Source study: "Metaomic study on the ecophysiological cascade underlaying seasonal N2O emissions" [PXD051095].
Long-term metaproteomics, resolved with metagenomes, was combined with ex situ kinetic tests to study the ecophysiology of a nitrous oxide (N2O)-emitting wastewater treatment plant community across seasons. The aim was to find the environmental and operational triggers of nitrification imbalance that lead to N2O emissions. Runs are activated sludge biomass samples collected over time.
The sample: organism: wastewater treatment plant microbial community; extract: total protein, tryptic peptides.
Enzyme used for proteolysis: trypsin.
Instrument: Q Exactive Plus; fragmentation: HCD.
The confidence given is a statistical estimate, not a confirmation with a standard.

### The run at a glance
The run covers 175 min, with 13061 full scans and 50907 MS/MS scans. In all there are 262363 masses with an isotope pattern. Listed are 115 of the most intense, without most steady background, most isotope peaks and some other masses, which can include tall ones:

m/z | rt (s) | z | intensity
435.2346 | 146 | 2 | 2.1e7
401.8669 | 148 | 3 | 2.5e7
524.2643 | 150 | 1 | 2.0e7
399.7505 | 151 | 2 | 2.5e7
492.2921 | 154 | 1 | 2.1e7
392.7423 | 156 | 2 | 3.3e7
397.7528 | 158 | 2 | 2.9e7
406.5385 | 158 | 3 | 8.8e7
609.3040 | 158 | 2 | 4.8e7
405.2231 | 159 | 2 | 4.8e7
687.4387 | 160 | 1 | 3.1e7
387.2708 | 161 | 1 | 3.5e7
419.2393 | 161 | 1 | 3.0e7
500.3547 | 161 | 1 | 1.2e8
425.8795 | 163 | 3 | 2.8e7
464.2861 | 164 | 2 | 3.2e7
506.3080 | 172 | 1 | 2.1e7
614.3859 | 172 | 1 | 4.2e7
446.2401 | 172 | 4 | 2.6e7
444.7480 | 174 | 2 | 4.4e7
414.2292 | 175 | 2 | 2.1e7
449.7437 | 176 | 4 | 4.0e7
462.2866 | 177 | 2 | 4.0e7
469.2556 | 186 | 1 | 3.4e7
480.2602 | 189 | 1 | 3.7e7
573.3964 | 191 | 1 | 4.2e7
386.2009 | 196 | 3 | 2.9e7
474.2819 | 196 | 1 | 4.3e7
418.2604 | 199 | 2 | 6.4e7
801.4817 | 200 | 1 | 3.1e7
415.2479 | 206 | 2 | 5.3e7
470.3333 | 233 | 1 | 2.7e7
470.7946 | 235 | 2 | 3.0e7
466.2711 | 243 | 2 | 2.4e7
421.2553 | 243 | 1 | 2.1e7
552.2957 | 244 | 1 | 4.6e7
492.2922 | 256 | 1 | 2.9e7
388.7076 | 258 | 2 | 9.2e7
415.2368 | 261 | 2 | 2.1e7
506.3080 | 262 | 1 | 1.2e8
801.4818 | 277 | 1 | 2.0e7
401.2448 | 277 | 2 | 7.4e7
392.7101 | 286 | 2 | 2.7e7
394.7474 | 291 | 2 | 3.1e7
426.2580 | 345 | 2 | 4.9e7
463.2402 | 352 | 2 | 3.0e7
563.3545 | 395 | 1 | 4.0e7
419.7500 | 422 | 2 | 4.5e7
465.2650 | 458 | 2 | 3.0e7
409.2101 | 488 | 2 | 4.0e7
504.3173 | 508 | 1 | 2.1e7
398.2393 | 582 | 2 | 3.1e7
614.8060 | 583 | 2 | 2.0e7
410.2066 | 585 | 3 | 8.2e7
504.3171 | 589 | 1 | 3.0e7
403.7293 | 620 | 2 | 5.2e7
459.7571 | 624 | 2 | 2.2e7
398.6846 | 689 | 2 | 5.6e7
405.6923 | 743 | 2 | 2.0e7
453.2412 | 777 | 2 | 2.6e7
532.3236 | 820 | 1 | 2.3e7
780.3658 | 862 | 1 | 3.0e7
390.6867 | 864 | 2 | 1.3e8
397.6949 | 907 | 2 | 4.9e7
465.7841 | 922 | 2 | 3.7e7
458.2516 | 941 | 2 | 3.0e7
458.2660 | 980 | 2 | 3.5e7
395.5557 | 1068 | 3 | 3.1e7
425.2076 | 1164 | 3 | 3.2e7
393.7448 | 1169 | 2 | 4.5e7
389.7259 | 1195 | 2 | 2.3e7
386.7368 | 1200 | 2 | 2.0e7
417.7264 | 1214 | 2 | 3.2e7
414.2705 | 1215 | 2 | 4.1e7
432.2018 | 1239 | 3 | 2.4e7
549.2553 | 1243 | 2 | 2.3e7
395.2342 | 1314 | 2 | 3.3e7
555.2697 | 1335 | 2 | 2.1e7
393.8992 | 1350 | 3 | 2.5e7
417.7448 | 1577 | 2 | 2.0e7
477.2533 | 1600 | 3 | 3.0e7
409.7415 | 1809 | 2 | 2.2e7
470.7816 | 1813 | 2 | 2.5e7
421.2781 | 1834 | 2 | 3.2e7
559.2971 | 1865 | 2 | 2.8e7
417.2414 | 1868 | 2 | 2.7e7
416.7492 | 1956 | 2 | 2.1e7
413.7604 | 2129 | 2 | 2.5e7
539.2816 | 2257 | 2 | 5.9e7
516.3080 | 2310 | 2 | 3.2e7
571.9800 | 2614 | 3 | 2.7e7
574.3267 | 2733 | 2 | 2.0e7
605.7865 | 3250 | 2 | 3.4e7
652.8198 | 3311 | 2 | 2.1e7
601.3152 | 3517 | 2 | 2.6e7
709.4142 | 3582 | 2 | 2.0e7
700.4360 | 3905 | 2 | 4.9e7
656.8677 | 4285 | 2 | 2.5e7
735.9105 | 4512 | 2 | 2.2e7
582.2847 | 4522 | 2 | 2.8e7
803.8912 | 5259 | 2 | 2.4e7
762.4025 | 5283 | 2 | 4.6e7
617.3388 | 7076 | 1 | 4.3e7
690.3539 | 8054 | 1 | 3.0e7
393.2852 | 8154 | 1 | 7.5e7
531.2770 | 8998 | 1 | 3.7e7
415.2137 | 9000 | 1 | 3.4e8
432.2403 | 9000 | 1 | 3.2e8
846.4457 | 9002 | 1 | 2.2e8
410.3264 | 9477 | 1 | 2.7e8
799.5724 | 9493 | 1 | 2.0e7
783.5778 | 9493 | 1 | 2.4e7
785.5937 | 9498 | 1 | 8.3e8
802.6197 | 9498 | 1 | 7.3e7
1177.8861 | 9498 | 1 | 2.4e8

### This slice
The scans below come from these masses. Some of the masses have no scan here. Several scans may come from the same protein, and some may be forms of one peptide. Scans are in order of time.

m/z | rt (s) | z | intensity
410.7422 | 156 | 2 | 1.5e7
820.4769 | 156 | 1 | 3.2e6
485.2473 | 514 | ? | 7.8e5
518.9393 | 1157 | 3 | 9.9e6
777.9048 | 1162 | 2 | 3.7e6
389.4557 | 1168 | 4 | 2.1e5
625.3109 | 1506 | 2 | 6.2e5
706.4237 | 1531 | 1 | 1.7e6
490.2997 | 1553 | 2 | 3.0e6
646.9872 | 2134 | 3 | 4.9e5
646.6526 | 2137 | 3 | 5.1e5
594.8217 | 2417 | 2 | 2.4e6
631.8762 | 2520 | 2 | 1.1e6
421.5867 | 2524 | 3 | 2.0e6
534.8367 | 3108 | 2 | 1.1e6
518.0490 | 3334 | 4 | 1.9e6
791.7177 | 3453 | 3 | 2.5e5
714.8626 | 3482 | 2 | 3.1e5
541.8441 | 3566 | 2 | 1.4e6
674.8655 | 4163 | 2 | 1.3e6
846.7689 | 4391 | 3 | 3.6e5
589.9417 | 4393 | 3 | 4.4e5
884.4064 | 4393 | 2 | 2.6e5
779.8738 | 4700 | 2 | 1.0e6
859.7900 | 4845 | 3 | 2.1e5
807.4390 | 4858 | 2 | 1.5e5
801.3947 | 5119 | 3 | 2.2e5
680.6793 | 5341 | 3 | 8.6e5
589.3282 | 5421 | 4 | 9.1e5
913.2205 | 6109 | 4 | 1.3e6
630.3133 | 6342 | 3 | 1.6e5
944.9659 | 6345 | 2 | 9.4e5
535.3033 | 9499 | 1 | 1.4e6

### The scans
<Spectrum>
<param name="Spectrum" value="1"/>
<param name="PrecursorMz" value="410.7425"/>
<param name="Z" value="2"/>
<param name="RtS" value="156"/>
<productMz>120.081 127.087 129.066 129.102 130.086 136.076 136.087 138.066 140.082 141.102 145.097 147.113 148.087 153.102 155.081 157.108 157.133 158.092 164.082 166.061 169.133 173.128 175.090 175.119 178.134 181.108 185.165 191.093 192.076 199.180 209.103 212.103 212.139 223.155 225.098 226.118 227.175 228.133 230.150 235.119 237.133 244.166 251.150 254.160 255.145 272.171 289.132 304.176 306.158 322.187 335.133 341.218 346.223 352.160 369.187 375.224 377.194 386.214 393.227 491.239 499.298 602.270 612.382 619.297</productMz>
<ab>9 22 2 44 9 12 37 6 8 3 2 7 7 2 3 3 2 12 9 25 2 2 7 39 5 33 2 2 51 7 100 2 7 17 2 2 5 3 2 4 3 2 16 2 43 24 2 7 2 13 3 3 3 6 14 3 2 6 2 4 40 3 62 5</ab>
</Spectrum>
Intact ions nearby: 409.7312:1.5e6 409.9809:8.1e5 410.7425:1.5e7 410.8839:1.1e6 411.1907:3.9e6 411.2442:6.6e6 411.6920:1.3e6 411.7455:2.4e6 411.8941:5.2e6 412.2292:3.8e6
Annotation: 175.12 y1 +R, 272.17 y2 +P, 386.21 y3 +N, 499.30 y4 +I, 612.38 y5 +L, 375.22 y6²⁺ +H, 209.10 b2 +AH, 322.19 b3 +L, 157.11 y1-H2O, 158.09 y1-NH3, 254.16 y2-H2O, 255.15 y2-NH3, 369.19 y3-NH3, 191.09 b2-H2O, 304.18 b3-H2O, 181.11 a2, 199.18 int(LI-CO), 212.10 int(NP), 223.16 int(HL-CO), 227.18 int(LI), 228.13 int(IN), 251.15 int(HL), 341.22 int(LIN)
Interpretation: AHLINPR, probability 0.99

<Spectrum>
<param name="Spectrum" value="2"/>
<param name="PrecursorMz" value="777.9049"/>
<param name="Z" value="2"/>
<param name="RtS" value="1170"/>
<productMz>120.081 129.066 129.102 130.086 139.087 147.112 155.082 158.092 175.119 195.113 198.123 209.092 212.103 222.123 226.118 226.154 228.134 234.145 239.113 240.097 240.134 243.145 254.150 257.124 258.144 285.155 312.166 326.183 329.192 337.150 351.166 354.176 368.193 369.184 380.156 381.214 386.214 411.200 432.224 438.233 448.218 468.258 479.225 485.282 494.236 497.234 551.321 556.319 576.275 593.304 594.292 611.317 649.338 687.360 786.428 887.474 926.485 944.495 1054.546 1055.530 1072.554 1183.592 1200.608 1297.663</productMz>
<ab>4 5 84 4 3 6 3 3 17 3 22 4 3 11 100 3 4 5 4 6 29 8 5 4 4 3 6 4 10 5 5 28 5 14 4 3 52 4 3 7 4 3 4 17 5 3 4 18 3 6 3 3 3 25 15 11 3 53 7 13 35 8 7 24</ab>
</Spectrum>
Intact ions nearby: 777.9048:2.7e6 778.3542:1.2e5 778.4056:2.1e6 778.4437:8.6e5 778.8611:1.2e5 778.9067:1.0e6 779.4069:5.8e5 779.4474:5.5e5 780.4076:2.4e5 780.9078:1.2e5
Annotation: 175.12 y1 +R, 329.19 y3 +PG, 386.21 y4 +G, 485.28 y5 +V, 556.32 y6 +A, 687.36 y7 +M, 786.43 y8 +V, 887.47 y9 +T, 944.50 y10 +G, 1072.55 y11 +Q, 1200.61 y12 +Q, 1297.66 y13 +P, 649.34 y13²⁺, 258.14 b2 +EK, 611.32 b5 +PQQ, 158.09 y1-NH3, 312.17 y3-NH3, 369.18 y4-NH3, 468.26 y5-NH3, 926.49 y10-H2O, 1054.55 y11-H2O, 1055.53 y11-NH3, 1183.59 y12-NH3, 240.13 b2-H2O, 593.30 b5-H2O, 594.29 b5-NH3, 155.08 int(GP), 198.12 int(PQ-CO), 212.10 int(GPG), 226.12 int(PQ), 226.15 int(KP), 228.13 int(AVG), 254.15 int(VGP), 257.12 int(QQ), 354.18 int(PQQ), 411.20 int(PQQG)
Interpretation: EKPQQGTVMAVGPGR, probability 0.99

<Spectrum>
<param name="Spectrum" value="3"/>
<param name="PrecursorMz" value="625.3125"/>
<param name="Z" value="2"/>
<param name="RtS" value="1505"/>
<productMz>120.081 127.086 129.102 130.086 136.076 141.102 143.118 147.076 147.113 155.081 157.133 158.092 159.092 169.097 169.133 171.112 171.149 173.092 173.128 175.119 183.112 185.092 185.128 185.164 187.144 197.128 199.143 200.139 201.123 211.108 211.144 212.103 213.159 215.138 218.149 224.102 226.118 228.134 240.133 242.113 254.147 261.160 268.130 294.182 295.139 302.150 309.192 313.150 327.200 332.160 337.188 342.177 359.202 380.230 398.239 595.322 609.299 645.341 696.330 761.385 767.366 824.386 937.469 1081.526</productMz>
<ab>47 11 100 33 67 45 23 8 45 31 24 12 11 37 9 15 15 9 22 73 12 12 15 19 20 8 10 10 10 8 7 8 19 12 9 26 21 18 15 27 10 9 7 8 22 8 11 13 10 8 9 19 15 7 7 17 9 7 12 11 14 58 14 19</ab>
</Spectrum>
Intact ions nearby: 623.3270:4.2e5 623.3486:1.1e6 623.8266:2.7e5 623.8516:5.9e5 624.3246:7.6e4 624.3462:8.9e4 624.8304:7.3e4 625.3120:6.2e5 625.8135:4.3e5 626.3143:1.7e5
Annotation: 175.12 y1 +R, 359.20 y3 +PS, 609.30 y5 +SY, 696.33 y6 +S, 767.37 y7 +A, 824.39 y8 +G, 937.47 y9 +I, 1081.53 y11 +GS, 169.10 b2 +AP, 226.12 b3 +G, 313.15 b4 +S, 158.09 y1-NH3, 342.18 y3-NH3, 295.14 b4-H2O, 141.10 a2, 224.10 int(PGS-H2O), 242.11 int(PGS), 136.08 imm. Y
Interpretation: APGSIGASSYPSR, probability 0.99

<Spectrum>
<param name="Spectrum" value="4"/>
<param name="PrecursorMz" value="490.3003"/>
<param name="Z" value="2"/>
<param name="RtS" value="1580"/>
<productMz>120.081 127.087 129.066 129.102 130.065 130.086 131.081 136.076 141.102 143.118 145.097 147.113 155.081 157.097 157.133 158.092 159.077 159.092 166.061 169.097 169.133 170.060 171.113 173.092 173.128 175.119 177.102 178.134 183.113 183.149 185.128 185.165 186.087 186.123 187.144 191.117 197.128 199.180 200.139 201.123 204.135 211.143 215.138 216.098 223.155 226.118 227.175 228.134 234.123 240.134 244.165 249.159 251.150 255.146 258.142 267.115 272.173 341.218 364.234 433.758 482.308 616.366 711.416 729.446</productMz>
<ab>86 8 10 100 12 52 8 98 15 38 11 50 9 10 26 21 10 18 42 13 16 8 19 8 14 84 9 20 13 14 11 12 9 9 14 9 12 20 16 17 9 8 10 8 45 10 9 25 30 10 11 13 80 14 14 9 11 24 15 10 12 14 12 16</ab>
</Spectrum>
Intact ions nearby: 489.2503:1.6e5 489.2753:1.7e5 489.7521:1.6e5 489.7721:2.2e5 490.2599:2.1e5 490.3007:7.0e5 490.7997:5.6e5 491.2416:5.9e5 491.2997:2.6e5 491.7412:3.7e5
Annotation: 147.11 y1 +K, 616.37 y5, 729.45 y6 +I, 433.76 y7²⁺ +H, 251.15 b2 +IH, 364.23 b3 +I, 129.10 y1-H2O, 130.09 y1-NH3, 258.14 y2-H2O, 223.16 a2, 341.22 int(IIN)
Interpretation: IHIINLEK, probability 0.70

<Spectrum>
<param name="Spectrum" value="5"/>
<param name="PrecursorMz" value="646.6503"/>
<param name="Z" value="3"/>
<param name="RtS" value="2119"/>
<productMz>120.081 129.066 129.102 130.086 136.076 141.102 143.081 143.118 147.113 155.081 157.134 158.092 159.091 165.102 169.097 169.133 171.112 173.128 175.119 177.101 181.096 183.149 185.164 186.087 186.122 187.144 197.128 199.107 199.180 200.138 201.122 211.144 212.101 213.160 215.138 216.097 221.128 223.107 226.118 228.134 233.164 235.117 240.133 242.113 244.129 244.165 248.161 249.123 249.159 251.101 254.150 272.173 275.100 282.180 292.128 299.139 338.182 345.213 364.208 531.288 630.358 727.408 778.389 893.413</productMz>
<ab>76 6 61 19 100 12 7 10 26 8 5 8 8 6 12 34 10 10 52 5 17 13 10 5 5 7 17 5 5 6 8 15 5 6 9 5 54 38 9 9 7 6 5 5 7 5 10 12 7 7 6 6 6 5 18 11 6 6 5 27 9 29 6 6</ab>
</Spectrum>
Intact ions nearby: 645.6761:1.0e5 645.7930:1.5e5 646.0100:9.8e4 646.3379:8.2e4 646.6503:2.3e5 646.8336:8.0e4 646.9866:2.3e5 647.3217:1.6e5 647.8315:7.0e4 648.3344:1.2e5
Annotation: 175.12 y1 +R, 531.29 y5, 630.36 y6 +V, 727.41 y7 +P, 364.21 y7²⁺, 249.12 b2 +TF, 158.09 y1-NH3, 221.13 a2, 212.10 int(GGP), 216.10 int(GSA), 228.13 int(GVA), 242.11 int(PGS), 254.15 int(PVG), 120.08 imm. F
Interpretation: TFSTPHGGGGPGSAPVGVAER, probability 0.75

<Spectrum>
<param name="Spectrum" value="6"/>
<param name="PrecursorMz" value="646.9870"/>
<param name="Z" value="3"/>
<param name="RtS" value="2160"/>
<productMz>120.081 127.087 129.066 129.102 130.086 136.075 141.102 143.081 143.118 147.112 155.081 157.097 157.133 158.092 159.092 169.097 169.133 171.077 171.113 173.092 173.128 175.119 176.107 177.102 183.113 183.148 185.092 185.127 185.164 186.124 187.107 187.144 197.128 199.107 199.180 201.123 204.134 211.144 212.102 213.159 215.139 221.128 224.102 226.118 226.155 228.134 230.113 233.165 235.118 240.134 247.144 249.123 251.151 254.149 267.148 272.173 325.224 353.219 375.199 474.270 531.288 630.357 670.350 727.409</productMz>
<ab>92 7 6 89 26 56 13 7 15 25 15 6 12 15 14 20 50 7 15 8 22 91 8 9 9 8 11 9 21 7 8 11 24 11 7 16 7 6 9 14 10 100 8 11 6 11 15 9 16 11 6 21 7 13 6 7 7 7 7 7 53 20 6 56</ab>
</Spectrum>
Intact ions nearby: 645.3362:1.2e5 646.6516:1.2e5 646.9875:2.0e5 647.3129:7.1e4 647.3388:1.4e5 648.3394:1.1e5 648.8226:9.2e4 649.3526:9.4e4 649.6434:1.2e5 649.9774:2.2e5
Annotation: 175.12 y1 +R, 375.20 y3 +AE, 474.27 y4 +V, 531.29 y5 +G, 630.36 y6 +V, 727.41 y7 +P, 249.12 b2 +TF, 158.09 y1-NH3, 221.13 a2, 212.10 int(GGP), 228.13 int(GVA), 254.15 int(PVG), 353.22 int(PVGV), 120.08 imm. F
Interpretation: TFSTPHGGGGPGSAPVGVAER picked at isotope +1, probability 0.90

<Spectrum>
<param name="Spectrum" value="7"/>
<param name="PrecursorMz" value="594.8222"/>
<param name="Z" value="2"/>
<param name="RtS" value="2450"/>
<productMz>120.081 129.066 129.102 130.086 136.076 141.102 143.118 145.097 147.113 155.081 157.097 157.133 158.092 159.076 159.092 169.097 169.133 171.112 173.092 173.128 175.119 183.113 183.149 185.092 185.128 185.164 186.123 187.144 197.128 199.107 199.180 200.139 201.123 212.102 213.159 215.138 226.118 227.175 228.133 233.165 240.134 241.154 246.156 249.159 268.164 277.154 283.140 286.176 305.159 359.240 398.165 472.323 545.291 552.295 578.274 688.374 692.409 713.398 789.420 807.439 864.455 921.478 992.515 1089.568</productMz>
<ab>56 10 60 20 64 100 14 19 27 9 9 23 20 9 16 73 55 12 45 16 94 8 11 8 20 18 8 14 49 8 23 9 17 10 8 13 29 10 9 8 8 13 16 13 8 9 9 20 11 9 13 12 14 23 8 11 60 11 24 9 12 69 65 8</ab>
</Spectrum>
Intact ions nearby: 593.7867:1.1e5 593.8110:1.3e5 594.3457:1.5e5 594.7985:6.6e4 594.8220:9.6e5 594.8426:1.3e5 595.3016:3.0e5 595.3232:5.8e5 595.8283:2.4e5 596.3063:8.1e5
Annotation: 175.12 y1 +R, 246.16 y2 +A, 359.24 y3 +I, 472.32 y4 +L, 692.41 y6 +GY, 807.44 y7 +D, 864.46 y8 +G, 921.48 y9 +G, 992.52 y10 +A, 1089.57 y11 +P, 545.29 y11²⁺, 197.13 b2 +VP, 268.16 b3 +A, 158.09 y1-NH3, 789.42 y7-H2O, 169.13 a2, 226.12 int(PAG), 283.14 int(PAGG), 398.17 int(PAGGD), 136.08 imm. Y
Interpretation: VPAGGDGYLIAR, probability 0.99

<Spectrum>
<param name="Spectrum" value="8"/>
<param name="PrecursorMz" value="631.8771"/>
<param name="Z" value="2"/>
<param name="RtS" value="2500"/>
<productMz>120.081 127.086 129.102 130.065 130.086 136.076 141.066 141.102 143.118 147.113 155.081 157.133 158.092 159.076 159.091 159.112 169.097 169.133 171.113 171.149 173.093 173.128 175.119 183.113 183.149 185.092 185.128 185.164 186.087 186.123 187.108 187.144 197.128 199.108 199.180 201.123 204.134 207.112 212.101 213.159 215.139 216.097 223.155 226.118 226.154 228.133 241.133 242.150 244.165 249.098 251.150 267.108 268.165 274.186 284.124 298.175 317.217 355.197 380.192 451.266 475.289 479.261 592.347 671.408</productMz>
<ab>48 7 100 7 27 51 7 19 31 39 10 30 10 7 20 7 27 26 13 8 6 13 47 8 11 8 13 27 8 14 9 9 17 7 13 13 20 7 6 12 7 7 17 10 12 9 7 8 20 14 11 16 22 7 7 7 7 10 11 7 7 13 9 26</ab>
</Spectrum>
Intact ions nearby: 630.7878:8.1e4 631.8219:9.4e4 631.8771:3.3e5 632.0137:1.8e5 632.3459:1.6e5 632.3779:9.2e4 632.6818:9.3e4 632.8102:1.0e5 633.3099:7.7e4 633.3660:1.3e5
Annotation: 147.11 y1 +K, 204.13 y2 +G, 317.22 y3 +L, 475.29 y5 +SA, 671.41 y7 +PV, 213.16 b2 +VL, 479.26 b4 +EH, 592.35 b5 +I, 129.10 y1-H2O, 130.09 y1-NH3, 186.12 y2-H2O, 187.11 y2-NH3, 185.16 a2, 451.27 a4
Interpretation: VLEHIPVSALGK, probability 0.95

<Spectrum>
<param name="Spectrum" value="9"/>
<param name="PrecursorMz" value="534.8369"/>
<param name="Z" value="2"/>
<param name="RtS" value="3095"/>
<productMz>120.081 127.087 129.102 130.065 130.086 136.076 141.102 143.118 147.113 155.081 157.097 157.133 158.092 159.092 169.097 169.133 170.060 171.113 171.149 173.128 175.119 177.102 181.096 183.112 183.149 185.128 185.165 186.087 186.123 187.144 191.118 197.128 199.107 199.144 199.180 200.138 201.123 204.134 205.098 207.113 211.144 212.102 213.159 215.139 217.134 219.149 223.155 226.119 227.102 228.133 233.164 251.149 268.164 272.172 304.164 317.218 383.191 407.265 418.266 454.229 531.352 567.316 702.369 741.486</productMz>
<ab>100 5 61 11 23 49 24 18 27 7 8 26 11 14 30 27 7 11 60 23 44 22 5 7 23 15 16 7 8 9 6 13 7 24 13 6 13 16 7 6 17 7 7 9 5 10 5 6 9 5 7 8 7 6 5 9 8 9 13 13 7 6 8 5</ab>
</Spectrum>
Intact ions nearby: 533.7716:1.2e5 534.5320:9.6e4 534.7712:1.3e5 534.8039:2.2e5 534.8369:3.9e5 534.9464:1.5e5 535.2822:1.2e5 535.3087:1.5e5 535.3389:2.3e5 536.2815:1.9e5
Annotation: 147.11 y1 +K, 204.13 y2 +G, 317.22 y3 +I, 418.27 y4 +T, 531.35 y5 +I, 741.49 y7 +PL, 199.14 b2 +VV, 129.10 y1-H2O, 130.09 y1-NH3, 186.12 y2-H2O, 171.15 a2
Interpretation: VVEPLITIGK, probability 0.50 / VVEPIITLGK, probability 0.50
The I/L forms fit the peaks equally well.

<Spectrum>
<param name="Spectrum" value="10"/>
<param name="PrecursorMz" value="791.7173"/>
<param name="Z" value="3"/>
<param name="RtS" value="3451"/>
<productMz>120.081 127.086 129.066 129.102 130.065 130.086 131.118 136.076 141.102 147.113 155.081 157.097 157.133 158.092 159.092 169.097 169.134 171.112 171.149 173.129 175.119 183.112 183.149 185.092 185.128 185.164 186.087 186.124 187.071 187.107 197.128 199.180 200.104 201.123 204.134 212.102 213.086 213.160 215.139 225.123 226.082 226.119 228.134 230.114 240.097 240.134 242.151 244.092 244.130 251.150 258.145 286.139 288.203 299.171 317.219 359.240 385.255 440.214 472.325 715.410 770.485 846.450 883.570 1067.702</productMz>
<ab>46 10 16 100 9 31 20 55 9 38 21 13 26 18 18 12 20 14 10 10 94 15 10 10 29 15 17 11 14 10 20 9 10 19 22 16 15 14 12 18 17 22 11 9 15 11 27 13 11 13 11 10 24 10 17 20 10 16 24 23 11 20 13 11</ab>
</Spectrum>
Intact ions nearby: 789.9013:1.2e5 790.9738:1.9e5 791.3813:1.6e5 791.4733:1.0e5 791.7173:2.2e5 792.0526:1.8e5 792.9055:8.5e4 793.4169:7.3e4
Annotation: 175.12 y1 +R, 288.20 y2 +L, 359.24 y3 +A, 472.33 y4 +L, 715.41 y6 +NE, 846.45 y7 +M, 242.15 b2 +LQ, 299.17 b3 +G, 158.09 y1-NH3, 225.12 b2-NH3, 120.08 imm. F
Interpretation: LQGSHFANTEQANQMNELALR picked at isotope +1, probability 0.70 / LQGSHFAN[+0.9840]TEQANQMNELALR, probability 0.05 / LQGSHFANTEQAN[+0.9840]QMNELALR, probability 0.05
The extra dalton could be deamidation or an isotope peak.

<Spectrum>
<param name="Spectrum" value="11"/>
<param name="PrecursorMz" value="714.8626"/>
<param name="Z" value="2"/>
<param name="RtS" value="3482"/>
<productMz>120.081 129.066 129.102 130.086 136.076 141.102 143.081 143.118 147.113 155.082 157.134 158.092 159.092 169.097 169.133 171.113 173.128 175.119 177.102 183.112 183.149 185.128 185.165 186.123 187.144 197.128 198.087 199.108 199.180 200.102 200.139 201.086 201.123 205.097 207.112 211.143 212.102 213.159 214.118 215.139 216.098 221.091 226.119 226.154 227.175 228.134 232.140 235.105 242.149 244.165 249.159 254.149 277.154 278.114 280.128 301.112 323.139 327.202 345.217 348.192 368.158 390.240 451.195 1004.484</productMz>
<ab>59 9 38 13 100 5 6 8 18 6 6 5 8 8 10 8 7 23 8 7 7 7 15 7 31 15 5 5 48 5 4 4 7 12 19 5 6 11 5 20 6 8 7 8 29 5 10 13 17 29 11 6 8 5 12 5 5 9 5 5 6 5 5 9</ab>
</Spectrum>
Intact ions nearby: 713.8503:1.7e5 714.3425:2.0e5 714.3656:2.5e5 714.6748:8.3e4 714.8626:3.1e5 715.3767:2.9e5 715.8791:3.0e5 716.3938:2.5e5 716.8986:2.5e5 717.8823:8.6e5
Annotation: 147.11 y1 +K, 244.17 y2 +P, 227.18 b2 +LL, 390.24 b3 +Y, 129.10 y1-H2O, 130.09 y1-NH3, 226.15 y2-H2O, 199.18 a2, 348.19 int(LYA), 136.08 imm. Y
Interpretation: LLYAYAEC[+57.0215]TVPK picked at isotope +1, probability 0.40

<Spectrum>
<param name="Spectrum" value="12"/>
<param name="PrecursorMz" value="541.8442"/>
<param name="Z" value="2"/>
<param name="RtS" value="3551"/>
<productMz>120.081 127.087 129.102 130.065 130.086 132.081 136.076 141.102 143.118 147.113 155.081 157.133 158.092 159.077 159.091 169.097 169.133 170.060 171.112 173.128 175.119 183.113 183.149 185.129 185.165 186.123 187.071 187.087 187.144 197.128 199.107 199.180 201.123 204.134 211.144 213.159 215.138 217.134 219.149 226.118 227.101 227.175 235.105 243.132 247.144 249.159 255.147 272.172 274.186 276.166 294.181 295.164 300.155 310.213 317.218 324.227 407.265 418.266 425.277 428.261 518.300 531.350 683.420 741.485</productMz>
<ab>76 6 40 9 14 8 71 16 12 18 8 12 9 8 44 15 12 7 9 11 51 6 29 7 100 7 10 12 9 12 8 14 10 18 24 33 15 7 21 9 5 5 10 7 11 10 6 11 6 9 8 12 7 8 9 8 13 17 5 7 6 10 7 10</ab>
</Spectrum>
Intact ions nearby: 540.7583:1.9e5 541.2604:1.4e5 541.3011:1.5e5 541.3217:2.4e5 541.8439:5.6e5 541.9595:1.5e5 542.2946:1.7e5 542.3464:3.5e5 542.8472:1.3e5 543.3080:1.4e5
Annotation: 147.11 y1 +K, 204.13 y2 +G, 317.22 y3 +L, 418.27 y4 +T, 531.35 y5 +I, 741.49 y7 +PI, 213.16 b2 +VI, 129.10 y1-H2O, 130.09 y1-NH3, 186.12 y2-H2O, 185.17 a2, 324.23 int(PII), 425.28 int(PIIT)
Interpretation: VIEPIITLGK, probability 0.99

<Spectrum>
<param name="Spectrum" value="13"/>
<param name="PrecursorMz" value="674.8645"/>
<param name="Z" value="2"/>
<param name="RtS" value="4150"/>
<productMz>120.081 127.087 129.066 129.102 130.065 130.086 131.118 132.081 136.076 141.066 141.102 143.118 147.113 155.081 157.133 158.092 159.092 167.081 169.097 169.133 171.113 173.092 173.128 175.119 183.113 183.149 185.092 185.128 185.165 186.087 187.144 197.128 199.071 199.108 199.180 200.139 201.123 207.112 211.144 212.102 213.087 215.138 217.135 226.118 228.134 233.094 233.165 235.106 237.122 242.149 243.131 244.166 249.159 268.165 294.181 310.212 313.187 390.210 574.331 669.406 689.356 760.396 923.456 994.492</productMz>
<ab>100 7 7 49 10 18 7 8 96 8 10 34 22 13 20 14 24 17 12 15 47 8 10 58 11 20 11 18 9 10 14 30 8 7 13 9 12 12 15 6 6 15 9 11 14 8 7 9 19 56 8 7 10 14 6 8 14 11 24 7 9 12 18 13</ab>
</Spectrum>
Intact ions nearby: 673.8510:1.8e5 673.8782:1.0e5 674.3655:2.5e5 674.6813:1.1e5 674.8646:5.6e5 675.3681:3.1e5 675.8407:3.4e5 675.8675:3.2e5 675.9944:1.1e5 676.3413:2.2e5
Annotation: 175.12 y1 +R, 390.21 y4 +GGT, 574.33 y6 +AI, 689.36 y7 +D, 760.40 y8 +A, 923.46 y9 +Y, 994.49 y10 +A, 171.11 b2 +GL, 242.15 b3 +A, 158.09 y1-NH3, 143.12 a2, 228.13 int(IGG), 136.08 imm. Y
Interpretation: GLALAYADAIGGTR, probability 0.99

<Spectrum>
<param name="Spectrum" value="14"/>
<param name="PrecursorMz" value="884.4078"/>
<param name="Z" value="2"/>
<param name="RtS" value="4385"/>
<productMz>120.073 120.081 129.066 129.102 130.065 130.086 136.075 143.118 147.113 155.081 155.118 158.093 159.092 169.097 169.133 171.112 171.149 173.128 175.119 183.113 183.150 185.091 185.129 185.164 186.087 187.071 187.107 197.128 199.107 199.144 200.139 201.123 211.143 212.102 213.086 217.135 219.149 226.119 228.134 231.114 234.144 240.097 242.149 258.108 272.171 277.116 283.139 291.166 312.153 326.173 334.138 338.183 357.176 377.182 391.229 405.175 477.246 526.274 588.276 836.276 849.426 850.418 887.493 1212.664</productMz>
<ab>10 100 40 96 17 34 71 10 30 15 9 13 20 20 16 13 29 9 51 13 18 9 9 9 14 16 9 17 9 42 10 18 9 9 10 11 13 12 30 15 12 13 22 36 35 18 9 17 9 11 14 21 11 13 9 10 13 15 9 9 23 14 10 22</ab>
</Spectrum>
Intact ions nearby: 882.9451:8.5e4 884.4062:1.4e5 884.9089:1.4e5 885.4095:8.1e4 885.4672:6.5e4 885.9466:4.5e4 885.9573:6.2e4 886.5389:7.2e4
Annotation: 147.11 y1 +K, 234.14 y2 +S, 291.17 y3 +G, 477.25 y4 +W, 849.43 y7 +PFQ, 129.07 b2 +AG, 258.11 b3 +E, 405.18 b4 +F, 129.10 y1-H2O, 130.09 y1-NH3, 588.28 y5-NH3, 240.10 b3-H2O, 377.18 a4, 334.14 int(GEF), 120.08 imm. F, 136.08 imm. Y, 159.09 imm. W
Interpretation: AGEFVYDHPFQWGSK, probability 0.99

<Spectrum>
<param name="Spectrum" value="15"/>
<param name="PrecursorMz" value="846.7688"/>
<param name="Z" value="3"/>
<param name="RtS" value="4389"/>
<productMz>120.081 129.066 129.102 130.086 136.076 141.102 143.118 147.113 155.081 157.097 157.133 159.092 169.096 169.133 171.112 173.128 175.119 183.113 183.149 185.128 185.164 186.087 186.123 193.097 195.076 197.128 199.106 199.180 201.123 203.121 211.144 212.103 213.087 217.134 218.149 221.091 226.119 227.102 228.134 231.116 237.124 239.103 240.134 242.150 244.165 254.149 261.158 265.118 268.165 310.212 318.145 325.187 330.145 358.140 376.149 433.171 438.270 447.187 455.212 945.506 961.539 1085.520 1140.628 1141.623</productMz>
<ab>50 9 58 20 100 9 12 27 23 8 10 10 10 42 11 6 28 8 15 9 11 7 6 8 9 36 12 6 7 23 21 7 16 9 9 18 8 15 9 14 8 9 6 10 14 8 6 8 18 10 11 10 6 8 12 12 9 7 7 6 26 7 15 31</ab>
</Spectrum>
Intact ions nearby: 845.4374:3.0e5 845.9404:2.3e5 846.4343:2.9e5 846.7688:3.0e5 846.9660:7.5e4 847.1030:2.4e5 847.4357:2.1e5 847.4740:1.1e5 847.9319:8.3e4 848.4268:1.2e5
Annotation: 147.11 y1 +K, 218.15 y2 +A, 1085.52 y11, 211.14 b2 +IP, 310.21 b3 +V, 438.27 b5 +AG, 129.10 y1-H2O, 130.09 y1-NH3, 201.12 y2-NH3, 183.15 a2, 120.08 imm. F
Interpretation: IPVAGIAGDQQAALFGQGC[+57.0215]HSAGLAK picked at isotope +1, probability 0.60

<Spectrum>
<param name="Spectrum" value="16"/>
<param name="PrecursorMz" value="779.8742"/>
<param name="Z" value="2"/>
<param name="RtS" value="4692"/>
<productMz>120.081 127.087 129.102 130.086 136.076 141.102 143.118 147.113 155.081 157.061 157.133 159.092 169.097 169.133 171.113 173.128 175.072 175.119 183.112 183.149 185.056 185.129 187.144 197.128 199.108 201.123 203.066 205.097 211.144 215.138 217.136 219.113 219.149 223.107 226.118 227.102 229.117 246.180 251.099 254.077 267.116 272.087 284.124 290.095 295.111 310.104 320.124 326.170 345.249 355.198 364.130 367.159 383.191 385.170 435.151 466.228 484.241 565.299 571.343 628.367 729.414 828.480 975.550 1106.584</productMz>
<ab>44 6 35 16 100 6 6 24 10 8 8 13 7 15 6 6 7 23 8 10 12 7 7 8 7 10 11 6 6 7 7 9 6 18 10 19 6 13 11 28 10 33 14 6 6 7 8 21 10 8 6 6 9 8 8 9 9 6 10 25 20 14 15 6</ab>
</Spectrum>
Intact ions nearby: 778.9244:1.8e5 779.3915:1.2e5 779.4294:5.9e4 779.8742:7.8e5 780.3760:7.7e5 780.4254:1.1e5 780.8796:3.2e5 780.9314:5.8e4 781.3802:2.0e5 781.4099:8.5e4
Annotation: 147.11 y1 +K, 246.18 y2 +V, 345.25 y3 +V, 571.34 y5 +PE, 628.37 y6 +G, 729.41 y7 +T, 828.48 y8 +V, 975.55 y9 +F, 1106.58 y10 +M, 203.07 b2 +DS, 290.10 b3 +S, 129.10 y1-H2O, 130.09 y1-NH3, 185.06 b2-H2O, 272.09 b3-H2O, 435.15 b4-H2O, 175.07 a2, 127.09 int(GP-CO), 155.08 int(GP), 173.13 int(VT-CO), 183.11 int(VT-H2O), 199.11 int(PE-CO), 201.12 int(VT), 227.10 int(PE), 229.12 int(EV), 267.12 int(YM-CO), 284.12 int(GPE), 295.11 int(YM), 326.17 int(PEV), 355.20 int(VTGP), 383.19 int(GPEV), 385.17 int(TGPE), 120.08 imm. F, 136.08 imm. Y
Interpretation: DSSYMFVTGPEVVK, probability 0.99

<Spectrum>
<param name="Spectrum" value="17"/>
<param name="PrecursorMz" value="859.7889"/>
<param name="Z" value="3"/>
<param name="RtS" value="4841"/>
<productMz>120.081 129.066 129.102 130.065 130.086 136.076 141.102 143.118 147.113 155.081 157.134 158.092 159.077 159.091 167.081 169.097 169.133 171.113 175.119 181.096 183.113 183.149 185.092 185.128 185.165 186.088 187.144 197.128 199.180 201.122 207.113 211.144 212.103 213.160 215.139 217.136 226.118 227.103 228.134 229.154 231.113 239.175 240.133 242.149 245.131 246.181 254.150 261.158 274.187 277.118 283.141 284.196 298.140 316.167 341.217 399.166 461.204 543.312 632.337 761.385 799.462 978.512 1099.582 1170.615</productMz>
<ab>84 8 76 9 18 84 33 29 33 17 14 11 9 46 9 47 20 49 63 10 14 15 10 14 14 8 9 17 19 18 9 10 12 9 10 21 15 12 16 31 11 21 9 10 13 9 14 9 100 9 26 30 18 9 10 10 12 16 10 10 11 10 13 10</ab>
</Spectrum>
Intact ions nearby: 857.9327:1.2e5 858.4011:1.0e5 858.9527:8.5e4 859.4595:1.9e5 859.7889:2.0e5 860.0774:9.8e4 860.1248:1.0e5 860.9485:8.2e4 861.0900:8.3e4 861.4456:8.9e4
Annotation: 175.12 y1 +R, 274.19 y2 +V, 632.34 y6, 761.39 y7 +E, 171.11 b2 +VA, 284.20 b3 +I, 158.09 y1-NH3, 143.12 a2, 341.22 int(LNL), 136.08 imm. Y
Interpretation: VAILGYGSQGHAHALNLLESGVDVR picked at isotope +1, probability 0.40

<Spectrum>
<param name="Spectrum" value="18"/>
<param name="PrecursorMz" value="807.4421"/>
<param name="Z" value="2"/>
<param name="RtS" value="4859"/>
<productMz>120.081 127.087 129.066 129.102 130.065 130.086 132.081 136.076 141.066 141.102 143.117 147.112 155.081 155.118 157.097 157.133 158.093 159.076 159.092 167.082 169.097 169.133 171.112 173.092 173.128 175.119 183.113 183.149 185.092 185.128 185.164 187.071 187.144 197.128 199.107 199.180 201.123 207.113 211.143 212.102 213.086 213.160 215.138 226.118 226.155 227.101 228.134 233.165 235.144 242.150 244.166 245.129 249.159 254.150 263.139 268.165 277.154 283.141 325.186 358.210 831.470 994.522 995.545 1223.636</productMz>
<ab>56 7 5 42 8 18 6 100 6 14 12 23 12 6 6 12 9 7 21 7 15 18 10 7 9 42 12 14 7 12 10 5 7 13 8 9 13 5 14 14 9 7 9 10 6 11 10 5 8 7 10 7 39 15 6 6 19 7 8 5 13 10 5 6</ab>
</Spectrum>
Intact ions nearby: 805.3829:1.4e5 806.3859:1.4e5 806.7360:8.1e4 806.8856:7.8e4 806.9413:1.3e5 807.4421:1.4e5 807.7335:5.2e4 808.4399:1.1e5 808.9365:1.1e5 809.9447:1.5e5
Annotation: 175.12 y1 +R, 831.47 y8, 994.52 y9 +Y, 1223.64 y12 +GTA, 277.15 b2 +LY, 158.09 y1-NH3, 358.21 y3-NH3, 249.16 a2, 136.08 imm. Y
Interpretation: LYLGTAYGQTLGLSR picked at isotope +1, probability 0.65

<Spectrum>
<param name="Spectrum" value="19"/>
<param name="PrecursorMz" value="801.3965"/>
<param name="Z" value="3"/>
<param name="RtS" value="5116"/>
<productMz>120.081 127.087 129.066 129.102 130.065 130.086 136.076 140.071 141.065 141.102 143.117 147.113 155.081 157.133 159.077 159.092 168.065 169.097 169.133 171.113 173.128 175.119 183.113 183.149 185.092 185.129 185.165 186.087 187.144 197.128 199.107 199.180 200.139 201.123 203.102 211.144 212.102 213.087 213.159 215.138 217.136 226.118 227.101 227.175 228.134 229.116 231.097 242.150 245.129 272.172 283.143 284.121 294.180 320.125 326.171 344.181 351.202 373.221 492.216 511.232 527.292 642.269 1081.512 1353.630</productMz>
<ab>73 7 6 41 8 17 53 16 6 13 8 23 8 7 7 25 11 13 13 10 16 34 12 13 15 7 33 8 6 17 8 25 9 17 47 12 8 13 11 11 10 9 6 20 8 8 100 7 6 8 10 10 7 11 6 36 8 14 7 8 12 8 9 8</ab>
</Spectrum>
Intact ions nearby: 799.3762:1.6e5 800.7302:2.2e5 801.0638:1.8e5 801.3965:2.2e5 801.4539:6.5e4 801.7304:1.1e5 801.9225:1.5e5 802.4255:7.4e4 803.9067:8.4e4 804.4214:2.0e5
Annotation: 147.11 y1 +K, 294.18 y2 +F, 351.20 y3 +G, 511.23 y4 +C[+57.0215], 642.27 y5 +M, 1081.51 y10, 1353.63 y13 +GTN, 231.10 b2 +TE, 344.18 b3 +I, 129.10 y1-H2O, 130.09 y1-NH3, 213.09 b2-H2O, 326.17 b3-H2O, 203.10 a2, 284.12 int(PDA), 492.22 int(PDAAH), 120.08 imm. F
Interpretation: TEIIVPDAAHGTNPATAVMC[+57.0215]GFK picked at isotope +2, probability 0.90

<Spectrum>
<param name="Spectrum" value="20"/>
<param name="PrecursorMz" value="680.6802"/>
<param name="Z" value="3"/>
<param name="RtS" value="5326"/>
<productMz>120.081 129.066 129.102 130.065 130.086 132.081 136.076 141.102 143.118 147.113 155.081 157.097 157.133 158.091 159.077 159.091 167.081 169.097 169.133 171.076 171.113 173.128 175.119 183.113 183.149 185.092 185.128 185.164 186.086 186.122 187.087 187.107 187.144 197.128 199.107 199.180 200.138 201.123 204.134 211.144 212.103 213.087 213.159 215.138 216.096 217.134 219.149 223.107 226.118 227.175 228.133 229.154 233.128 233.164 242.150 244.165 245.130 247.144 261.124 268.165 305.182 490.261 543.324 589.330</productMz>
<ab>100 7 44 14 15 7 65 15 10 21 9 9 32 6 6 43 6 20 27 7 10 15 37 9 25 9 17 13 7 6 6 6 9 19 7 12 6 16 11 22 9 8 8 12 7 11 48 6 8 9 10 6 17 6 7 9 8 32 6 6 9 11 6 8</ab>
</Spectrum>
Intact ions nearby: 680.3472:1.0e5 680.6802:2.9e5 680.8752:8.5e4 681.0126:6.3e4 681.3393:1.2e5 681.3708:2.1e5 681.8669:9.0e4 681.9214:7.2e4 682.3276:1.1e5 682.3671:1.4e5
Annotation: 147.11 y1 +K, 204.13 y2 +G, 305.18 y3 +T, 490.26 y5 +GQ, 589.33 y6 +V, 185.13 b2 +AI, 129.10 y1-H2O, 130.09 y1-NH3, 186.12 y2-H2O, 187.11 y2-NH3, 157.13 a2, 136.08 imm. Y, 159.09 imm. W
Interpretation: AIVDAGWVPYSYQVGQTGK picked at isotope +1, probability 0.65

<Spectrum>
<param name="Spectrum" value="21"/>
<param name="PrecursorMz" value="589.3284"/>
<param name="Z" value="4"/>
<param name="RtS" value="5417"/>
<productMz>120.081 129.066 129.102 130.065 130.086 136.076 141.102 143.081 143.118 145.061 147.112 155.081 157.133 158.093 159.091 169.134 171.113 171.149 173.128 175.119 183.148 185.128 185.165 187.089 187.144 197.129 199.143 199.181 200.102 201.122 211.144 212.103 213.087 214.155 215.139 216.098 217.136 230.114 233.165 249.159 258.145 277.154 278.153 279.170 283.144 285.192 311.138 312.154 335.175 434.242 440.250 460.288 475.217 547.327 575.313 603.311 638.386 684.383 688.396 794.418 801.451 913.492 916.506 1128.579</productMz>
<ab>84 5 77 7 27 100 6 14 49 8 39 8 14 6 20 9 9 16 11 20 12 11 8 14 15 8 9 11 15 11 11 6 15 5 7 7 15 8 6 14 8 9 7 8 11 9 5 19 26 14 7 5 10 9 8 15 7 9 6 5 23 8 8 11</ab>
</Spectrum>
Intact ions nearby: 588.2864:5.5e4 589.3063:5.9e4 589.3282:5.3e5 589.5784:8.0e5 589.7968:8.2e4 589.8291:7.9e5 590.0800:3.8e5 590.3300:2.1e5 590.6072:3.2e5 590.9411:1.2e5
Annotation: 147.11 y1 +K, 278.15 y2 +M, 335.18 y3 +G, 434.24 y4 +V, 547.33 y5 +L, 684.38 y6 +H, 913.49 y8 +TQ, 1128.58 y11 +SGA, 199.14 b2 +VV, 638.39 b6, 801.45 b7 +Y, 129.10 y1-H2O, 130.09 y1-NH3, 171.15 a2, 200.10 int(AAG), 212.10 int(GAT-H2O), 216.10 int(SGA), 230.11 int(GAT), 258.15 int(GIS), 312.15 int(PDV), 440.25 int(VKPD), 475.22 int(PDVY), 136.08 imm. Y
Interpretation: VVKPDVYIAAGISGATQHLVGMK, probability 0.99

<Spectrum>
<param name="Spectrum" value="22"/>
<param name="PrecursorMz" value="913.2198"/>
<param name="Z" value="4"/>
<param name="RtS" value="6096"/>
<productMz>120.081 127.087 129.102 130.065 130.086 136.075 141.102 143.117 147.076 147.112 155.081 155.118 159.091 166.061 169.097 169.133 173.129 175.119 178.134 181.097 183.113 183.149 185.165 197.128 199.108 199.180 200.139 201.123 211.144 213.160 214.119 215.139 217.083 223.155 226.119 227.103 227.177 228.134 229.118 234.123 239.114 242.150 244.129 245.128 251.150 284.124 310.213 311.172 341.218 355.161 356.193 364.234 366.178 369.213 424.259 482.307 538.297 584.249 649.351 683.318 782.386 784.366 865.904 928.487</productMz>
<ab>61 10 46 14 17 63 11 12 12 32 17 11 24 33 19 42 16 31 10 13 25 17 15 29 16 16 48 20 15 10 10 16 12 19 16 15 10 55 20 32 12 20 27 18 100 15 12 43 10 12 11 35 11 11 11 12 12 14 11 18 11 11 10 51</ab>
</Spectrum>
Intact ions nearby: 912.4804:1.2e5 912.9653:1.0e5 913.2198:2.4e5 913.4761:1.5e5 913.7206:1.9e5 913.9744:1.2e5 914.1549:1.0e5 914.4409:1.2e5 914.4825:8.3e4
Annotation: 147.11 y1 +K, 173.13 y3²⁺ +VV, 482.31 y4 +H, 928.49 y8, 251.15 b2 +IH, 364.23 b3 +L, 538.30 b5 +SS, 784.37 b7 +MD, 865.90 b15²⁺, 129.10 y1-H2O, 130.09 y1-NH3, 223.16 a2, 310.21 int(VIP), 311.17 int(PVN), 341.22 int(INI), 356.19 int(NIQ), 366.18 int(EHV), 584.25 int(PGYEH), 683.32 int(PGYEHV), 120.08 imm. F, 136.08 imm. Y
Interpretation: IHLSSMDYNHGFSLQPVNINIQVIPGYEHVVK picked at isotope +1, probability 0.65 / IHLSSMDYNHGFSLQPVN[+0.9840]INIQVIPGYEHVVK, probability 0.10 / IHLSSMDYNHGFSLQPVNIN[+0.9840]IQVIPGYEHVVK, probability 0.10
The extra dalton could be deamidation or an isotope peak.

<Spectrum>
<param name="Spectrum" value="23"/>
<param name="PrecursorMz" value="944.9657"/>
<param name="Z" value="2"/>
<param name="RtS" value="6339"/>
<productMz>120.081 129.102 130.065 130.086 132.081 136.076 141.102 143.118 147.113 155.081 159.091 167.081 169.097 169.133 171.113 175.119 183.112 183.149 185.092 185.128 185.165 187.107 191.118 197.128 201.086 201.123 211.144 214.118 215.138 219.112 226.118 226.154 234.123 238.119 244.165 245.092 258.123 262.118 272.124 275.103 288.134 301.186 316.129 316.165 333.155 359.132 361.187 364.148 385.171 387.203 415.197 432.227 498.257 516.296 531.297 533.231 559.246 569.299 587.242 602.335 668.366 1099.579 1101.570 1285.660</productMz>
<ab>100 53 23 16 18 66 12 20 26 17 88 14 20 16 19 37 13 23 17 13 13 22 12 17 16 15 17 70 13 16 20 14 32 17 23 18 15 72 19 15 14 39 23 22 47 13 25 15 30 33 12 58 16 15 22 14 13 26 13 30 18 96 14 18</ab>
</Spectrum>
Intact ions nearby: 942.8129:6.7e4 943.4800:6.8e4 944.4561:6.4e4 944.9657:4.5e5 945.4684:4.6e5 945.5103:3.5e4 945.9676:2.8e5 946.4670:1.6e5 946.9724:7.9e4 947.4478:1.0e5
Annotation: 147.11 y1 +K, 244.17 y2 +P, 301.19 y3 +G, 432.23 y4 +M, 531.30 y5 +V, 602.34 y6 +A, 1099.58 y11, 1285.66 y12 +W, 272.12 b3 +GDV, 533.23 b5 +NF, 129.10 y1-H2O, 130.09 y1-NH3, 226.15 y2-H2O, 415.20 y4-NH3, 587.24 b6-NH3, 333.16 int(NFA), 361.19 int(VNF), 385.17 int(PSAE), 498.26 int(PSAEI), 120.08 imm. F, 159.09 imm. W
Interpretation: GDVNFAWPSAEIAVMGPK, probability 0.99

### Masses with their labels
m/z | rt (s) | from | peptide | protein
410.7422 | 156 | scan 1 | AHLINPR | ccoO
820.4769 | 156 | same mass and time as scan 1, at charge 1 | AHLINPR | ccoO
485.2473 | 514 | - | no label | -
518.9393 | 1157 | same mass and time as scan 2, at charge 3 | EKPQQGTVMAVGPGR | groES
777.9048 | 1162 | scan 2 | EKPQQGTVMAVGPGR | groES
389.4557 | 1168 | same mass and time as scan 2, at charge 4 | EKPQQGTVMAVGPGR | groES
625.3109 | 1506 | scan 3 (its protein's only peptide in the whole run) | APGSIGASSYPSR | rplC (rests on one peptide)
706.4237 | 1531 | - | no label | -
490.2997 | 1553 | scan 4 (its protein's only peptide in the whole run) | IHIINLEK (uncertain) | rpsB, if the peptide is right (rests on one peptide)
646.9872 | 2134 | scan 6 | TFSTPHGGGGPGSAPVGVAER picked at isotope +1 | gcvPB
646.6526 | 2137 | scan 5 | TFSTPHGGGGPGSAPVGVAER (uncertain) | gcvPB, if the peptide is right
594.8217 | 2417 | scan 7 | VPAGGDGYLIAR | Cytochrome c oxidase (B(O/a)3-type) chain II (A0A5S4EK33)
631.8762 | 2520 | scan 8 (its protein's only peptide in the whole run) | VLEHIPVSALGK | Uncharacterized protein (A0A6A7RTK7) (rests on one peptide)
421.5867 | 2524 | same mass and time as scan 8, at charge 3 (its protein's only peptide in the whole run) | VLEHIPVSALGK | Uncharacterized protein (A0A6A7RTK7) (rests on one peptide)
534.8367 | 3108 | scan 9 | VVEPLITIGK (I or L uncertain) | rplQ
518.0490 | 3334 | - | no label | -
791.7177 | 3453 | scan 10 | LQGSHFANTEQANQMNELALR picked at isotope +1 (uncertain) | Crotonyl-CoA carboxylase/reductase, ethylmalonyl-CoA producing (A0A5S4ENR5)
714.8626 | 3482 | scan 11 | LLYAYAEC[+57.0215]TVPK picked at isotope +1 (only a guess) | Propionyl-CoA carboxylase beta chain (A0A5S4EMJ3), if the peptide is right
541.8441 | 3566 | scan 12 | VIEPIITLGK | a variant or close relative of rplQ
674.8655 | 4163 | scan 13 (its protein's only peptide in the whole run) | GLALAYADAIGGTR | ilvC (rests on one peptide)
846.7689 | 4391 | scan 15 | IPVAGIAGDQQAALFGQGC[+57.0215]HSAGLAK picked at isotope +1 (uncertain) | glpK, if the peptide is right
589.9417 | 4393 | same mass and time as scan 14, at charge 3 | AGEFVYDHPFQWGSK | ccoO
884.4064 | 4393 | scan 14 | AGEFVYDHPFQWGSK | ccoO
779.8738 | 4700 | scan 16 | DSSYMFVTGPEVVK | Propionyl-CoA carboxylase beta chain (A0A5S4EMJ3)
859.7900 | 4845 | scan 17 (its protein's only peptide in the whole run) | VAILGYGSQGHAHALNLLESGVDVR picked at isotope +1 (only a guess) | ilvC, if the peptide is right (rests on one peptide)
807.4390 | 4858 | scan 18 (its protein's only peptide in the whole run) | LYLGTAYGQTLGLSR picked at isotope +1 (uncertain) | Uncharacterized protein (A0A6A7RTK7), if the peptide is right (rests on one peptide)
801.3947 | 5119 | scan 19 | TEIIVPDAAHGTNPATAVMC[+57.0215]GFK picked at isotope +2 | gcvPB
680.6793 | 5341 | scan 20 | AIVDAGWVPYSYQVGQTGK picked at isotope +1 (uncertain) | etfA, if the peptide is right
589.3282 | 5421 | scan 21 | VVKPDVYIAAGISGATQHLVGMK | etfA
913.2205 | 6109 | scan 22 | IHLSSMDYNHGFSLQPVNINIQVIPGYEHVVK picked at isotope +1 (uncertain) | Cytochrome c oxidase (B(O/a)3-type) chain II (A0A5S4EK33)
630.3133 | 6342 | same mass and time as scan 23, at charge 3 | GDVNFAWPSAEIAVMGPK | Propionyl-CoA carboxylase beta chain (A0A5S4EMJ3)
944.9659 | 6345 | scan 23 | GDVNFAWPSAEIAVMGPK | Propionyl-CoA carboxylase beta chain (A0A5S4EMJ3)
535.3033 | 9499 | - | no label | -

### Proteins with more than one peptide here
- Scans 1 and 14: 2 peptides of Cytochrome-c oxidase, cbb3-type subunit II (ccoO, A0ABX1TWM2, Candidatus Accumulibacter). These scans cover residues 90-104 and 124-130 of its 204 residues.
- Scans 6 and 19: 2 peptides of Probable glycine dehydrogenase (decarboxylating) subunit 2 (gcvPB, A0A285BVT5, Nitrosomonas ureae). These scans cover residues 155-177 and 265-285 of its 484 residues. Scan 5 may belong here too.
- Scans 7 and 22: 2 peptides of Cytochrome c oxidase (B(O/a)3-type) chain II (ACCUM_0636, A0A5S4EK33, Candidatus Accumulibacter). These scans cover residues 88-99 and 117-148 of its 179 residues.
- Scans 9 and 12: 2 peptides of Large ribosomal subunit protein bL17 (rplQ, A0A6A7RV58, Candidatus Accumulibacter) or of its close relatives.
- Scans 16 and 23: 2 peptides of Propionyl-CoA carboxylase beta chain (ACCUM_4113, A0A5S4EMJ3, Candidatus Accumulibacter). These scans cover residues 186-199 and 416-433 of its 510 residues. Scan 11 may belong here too.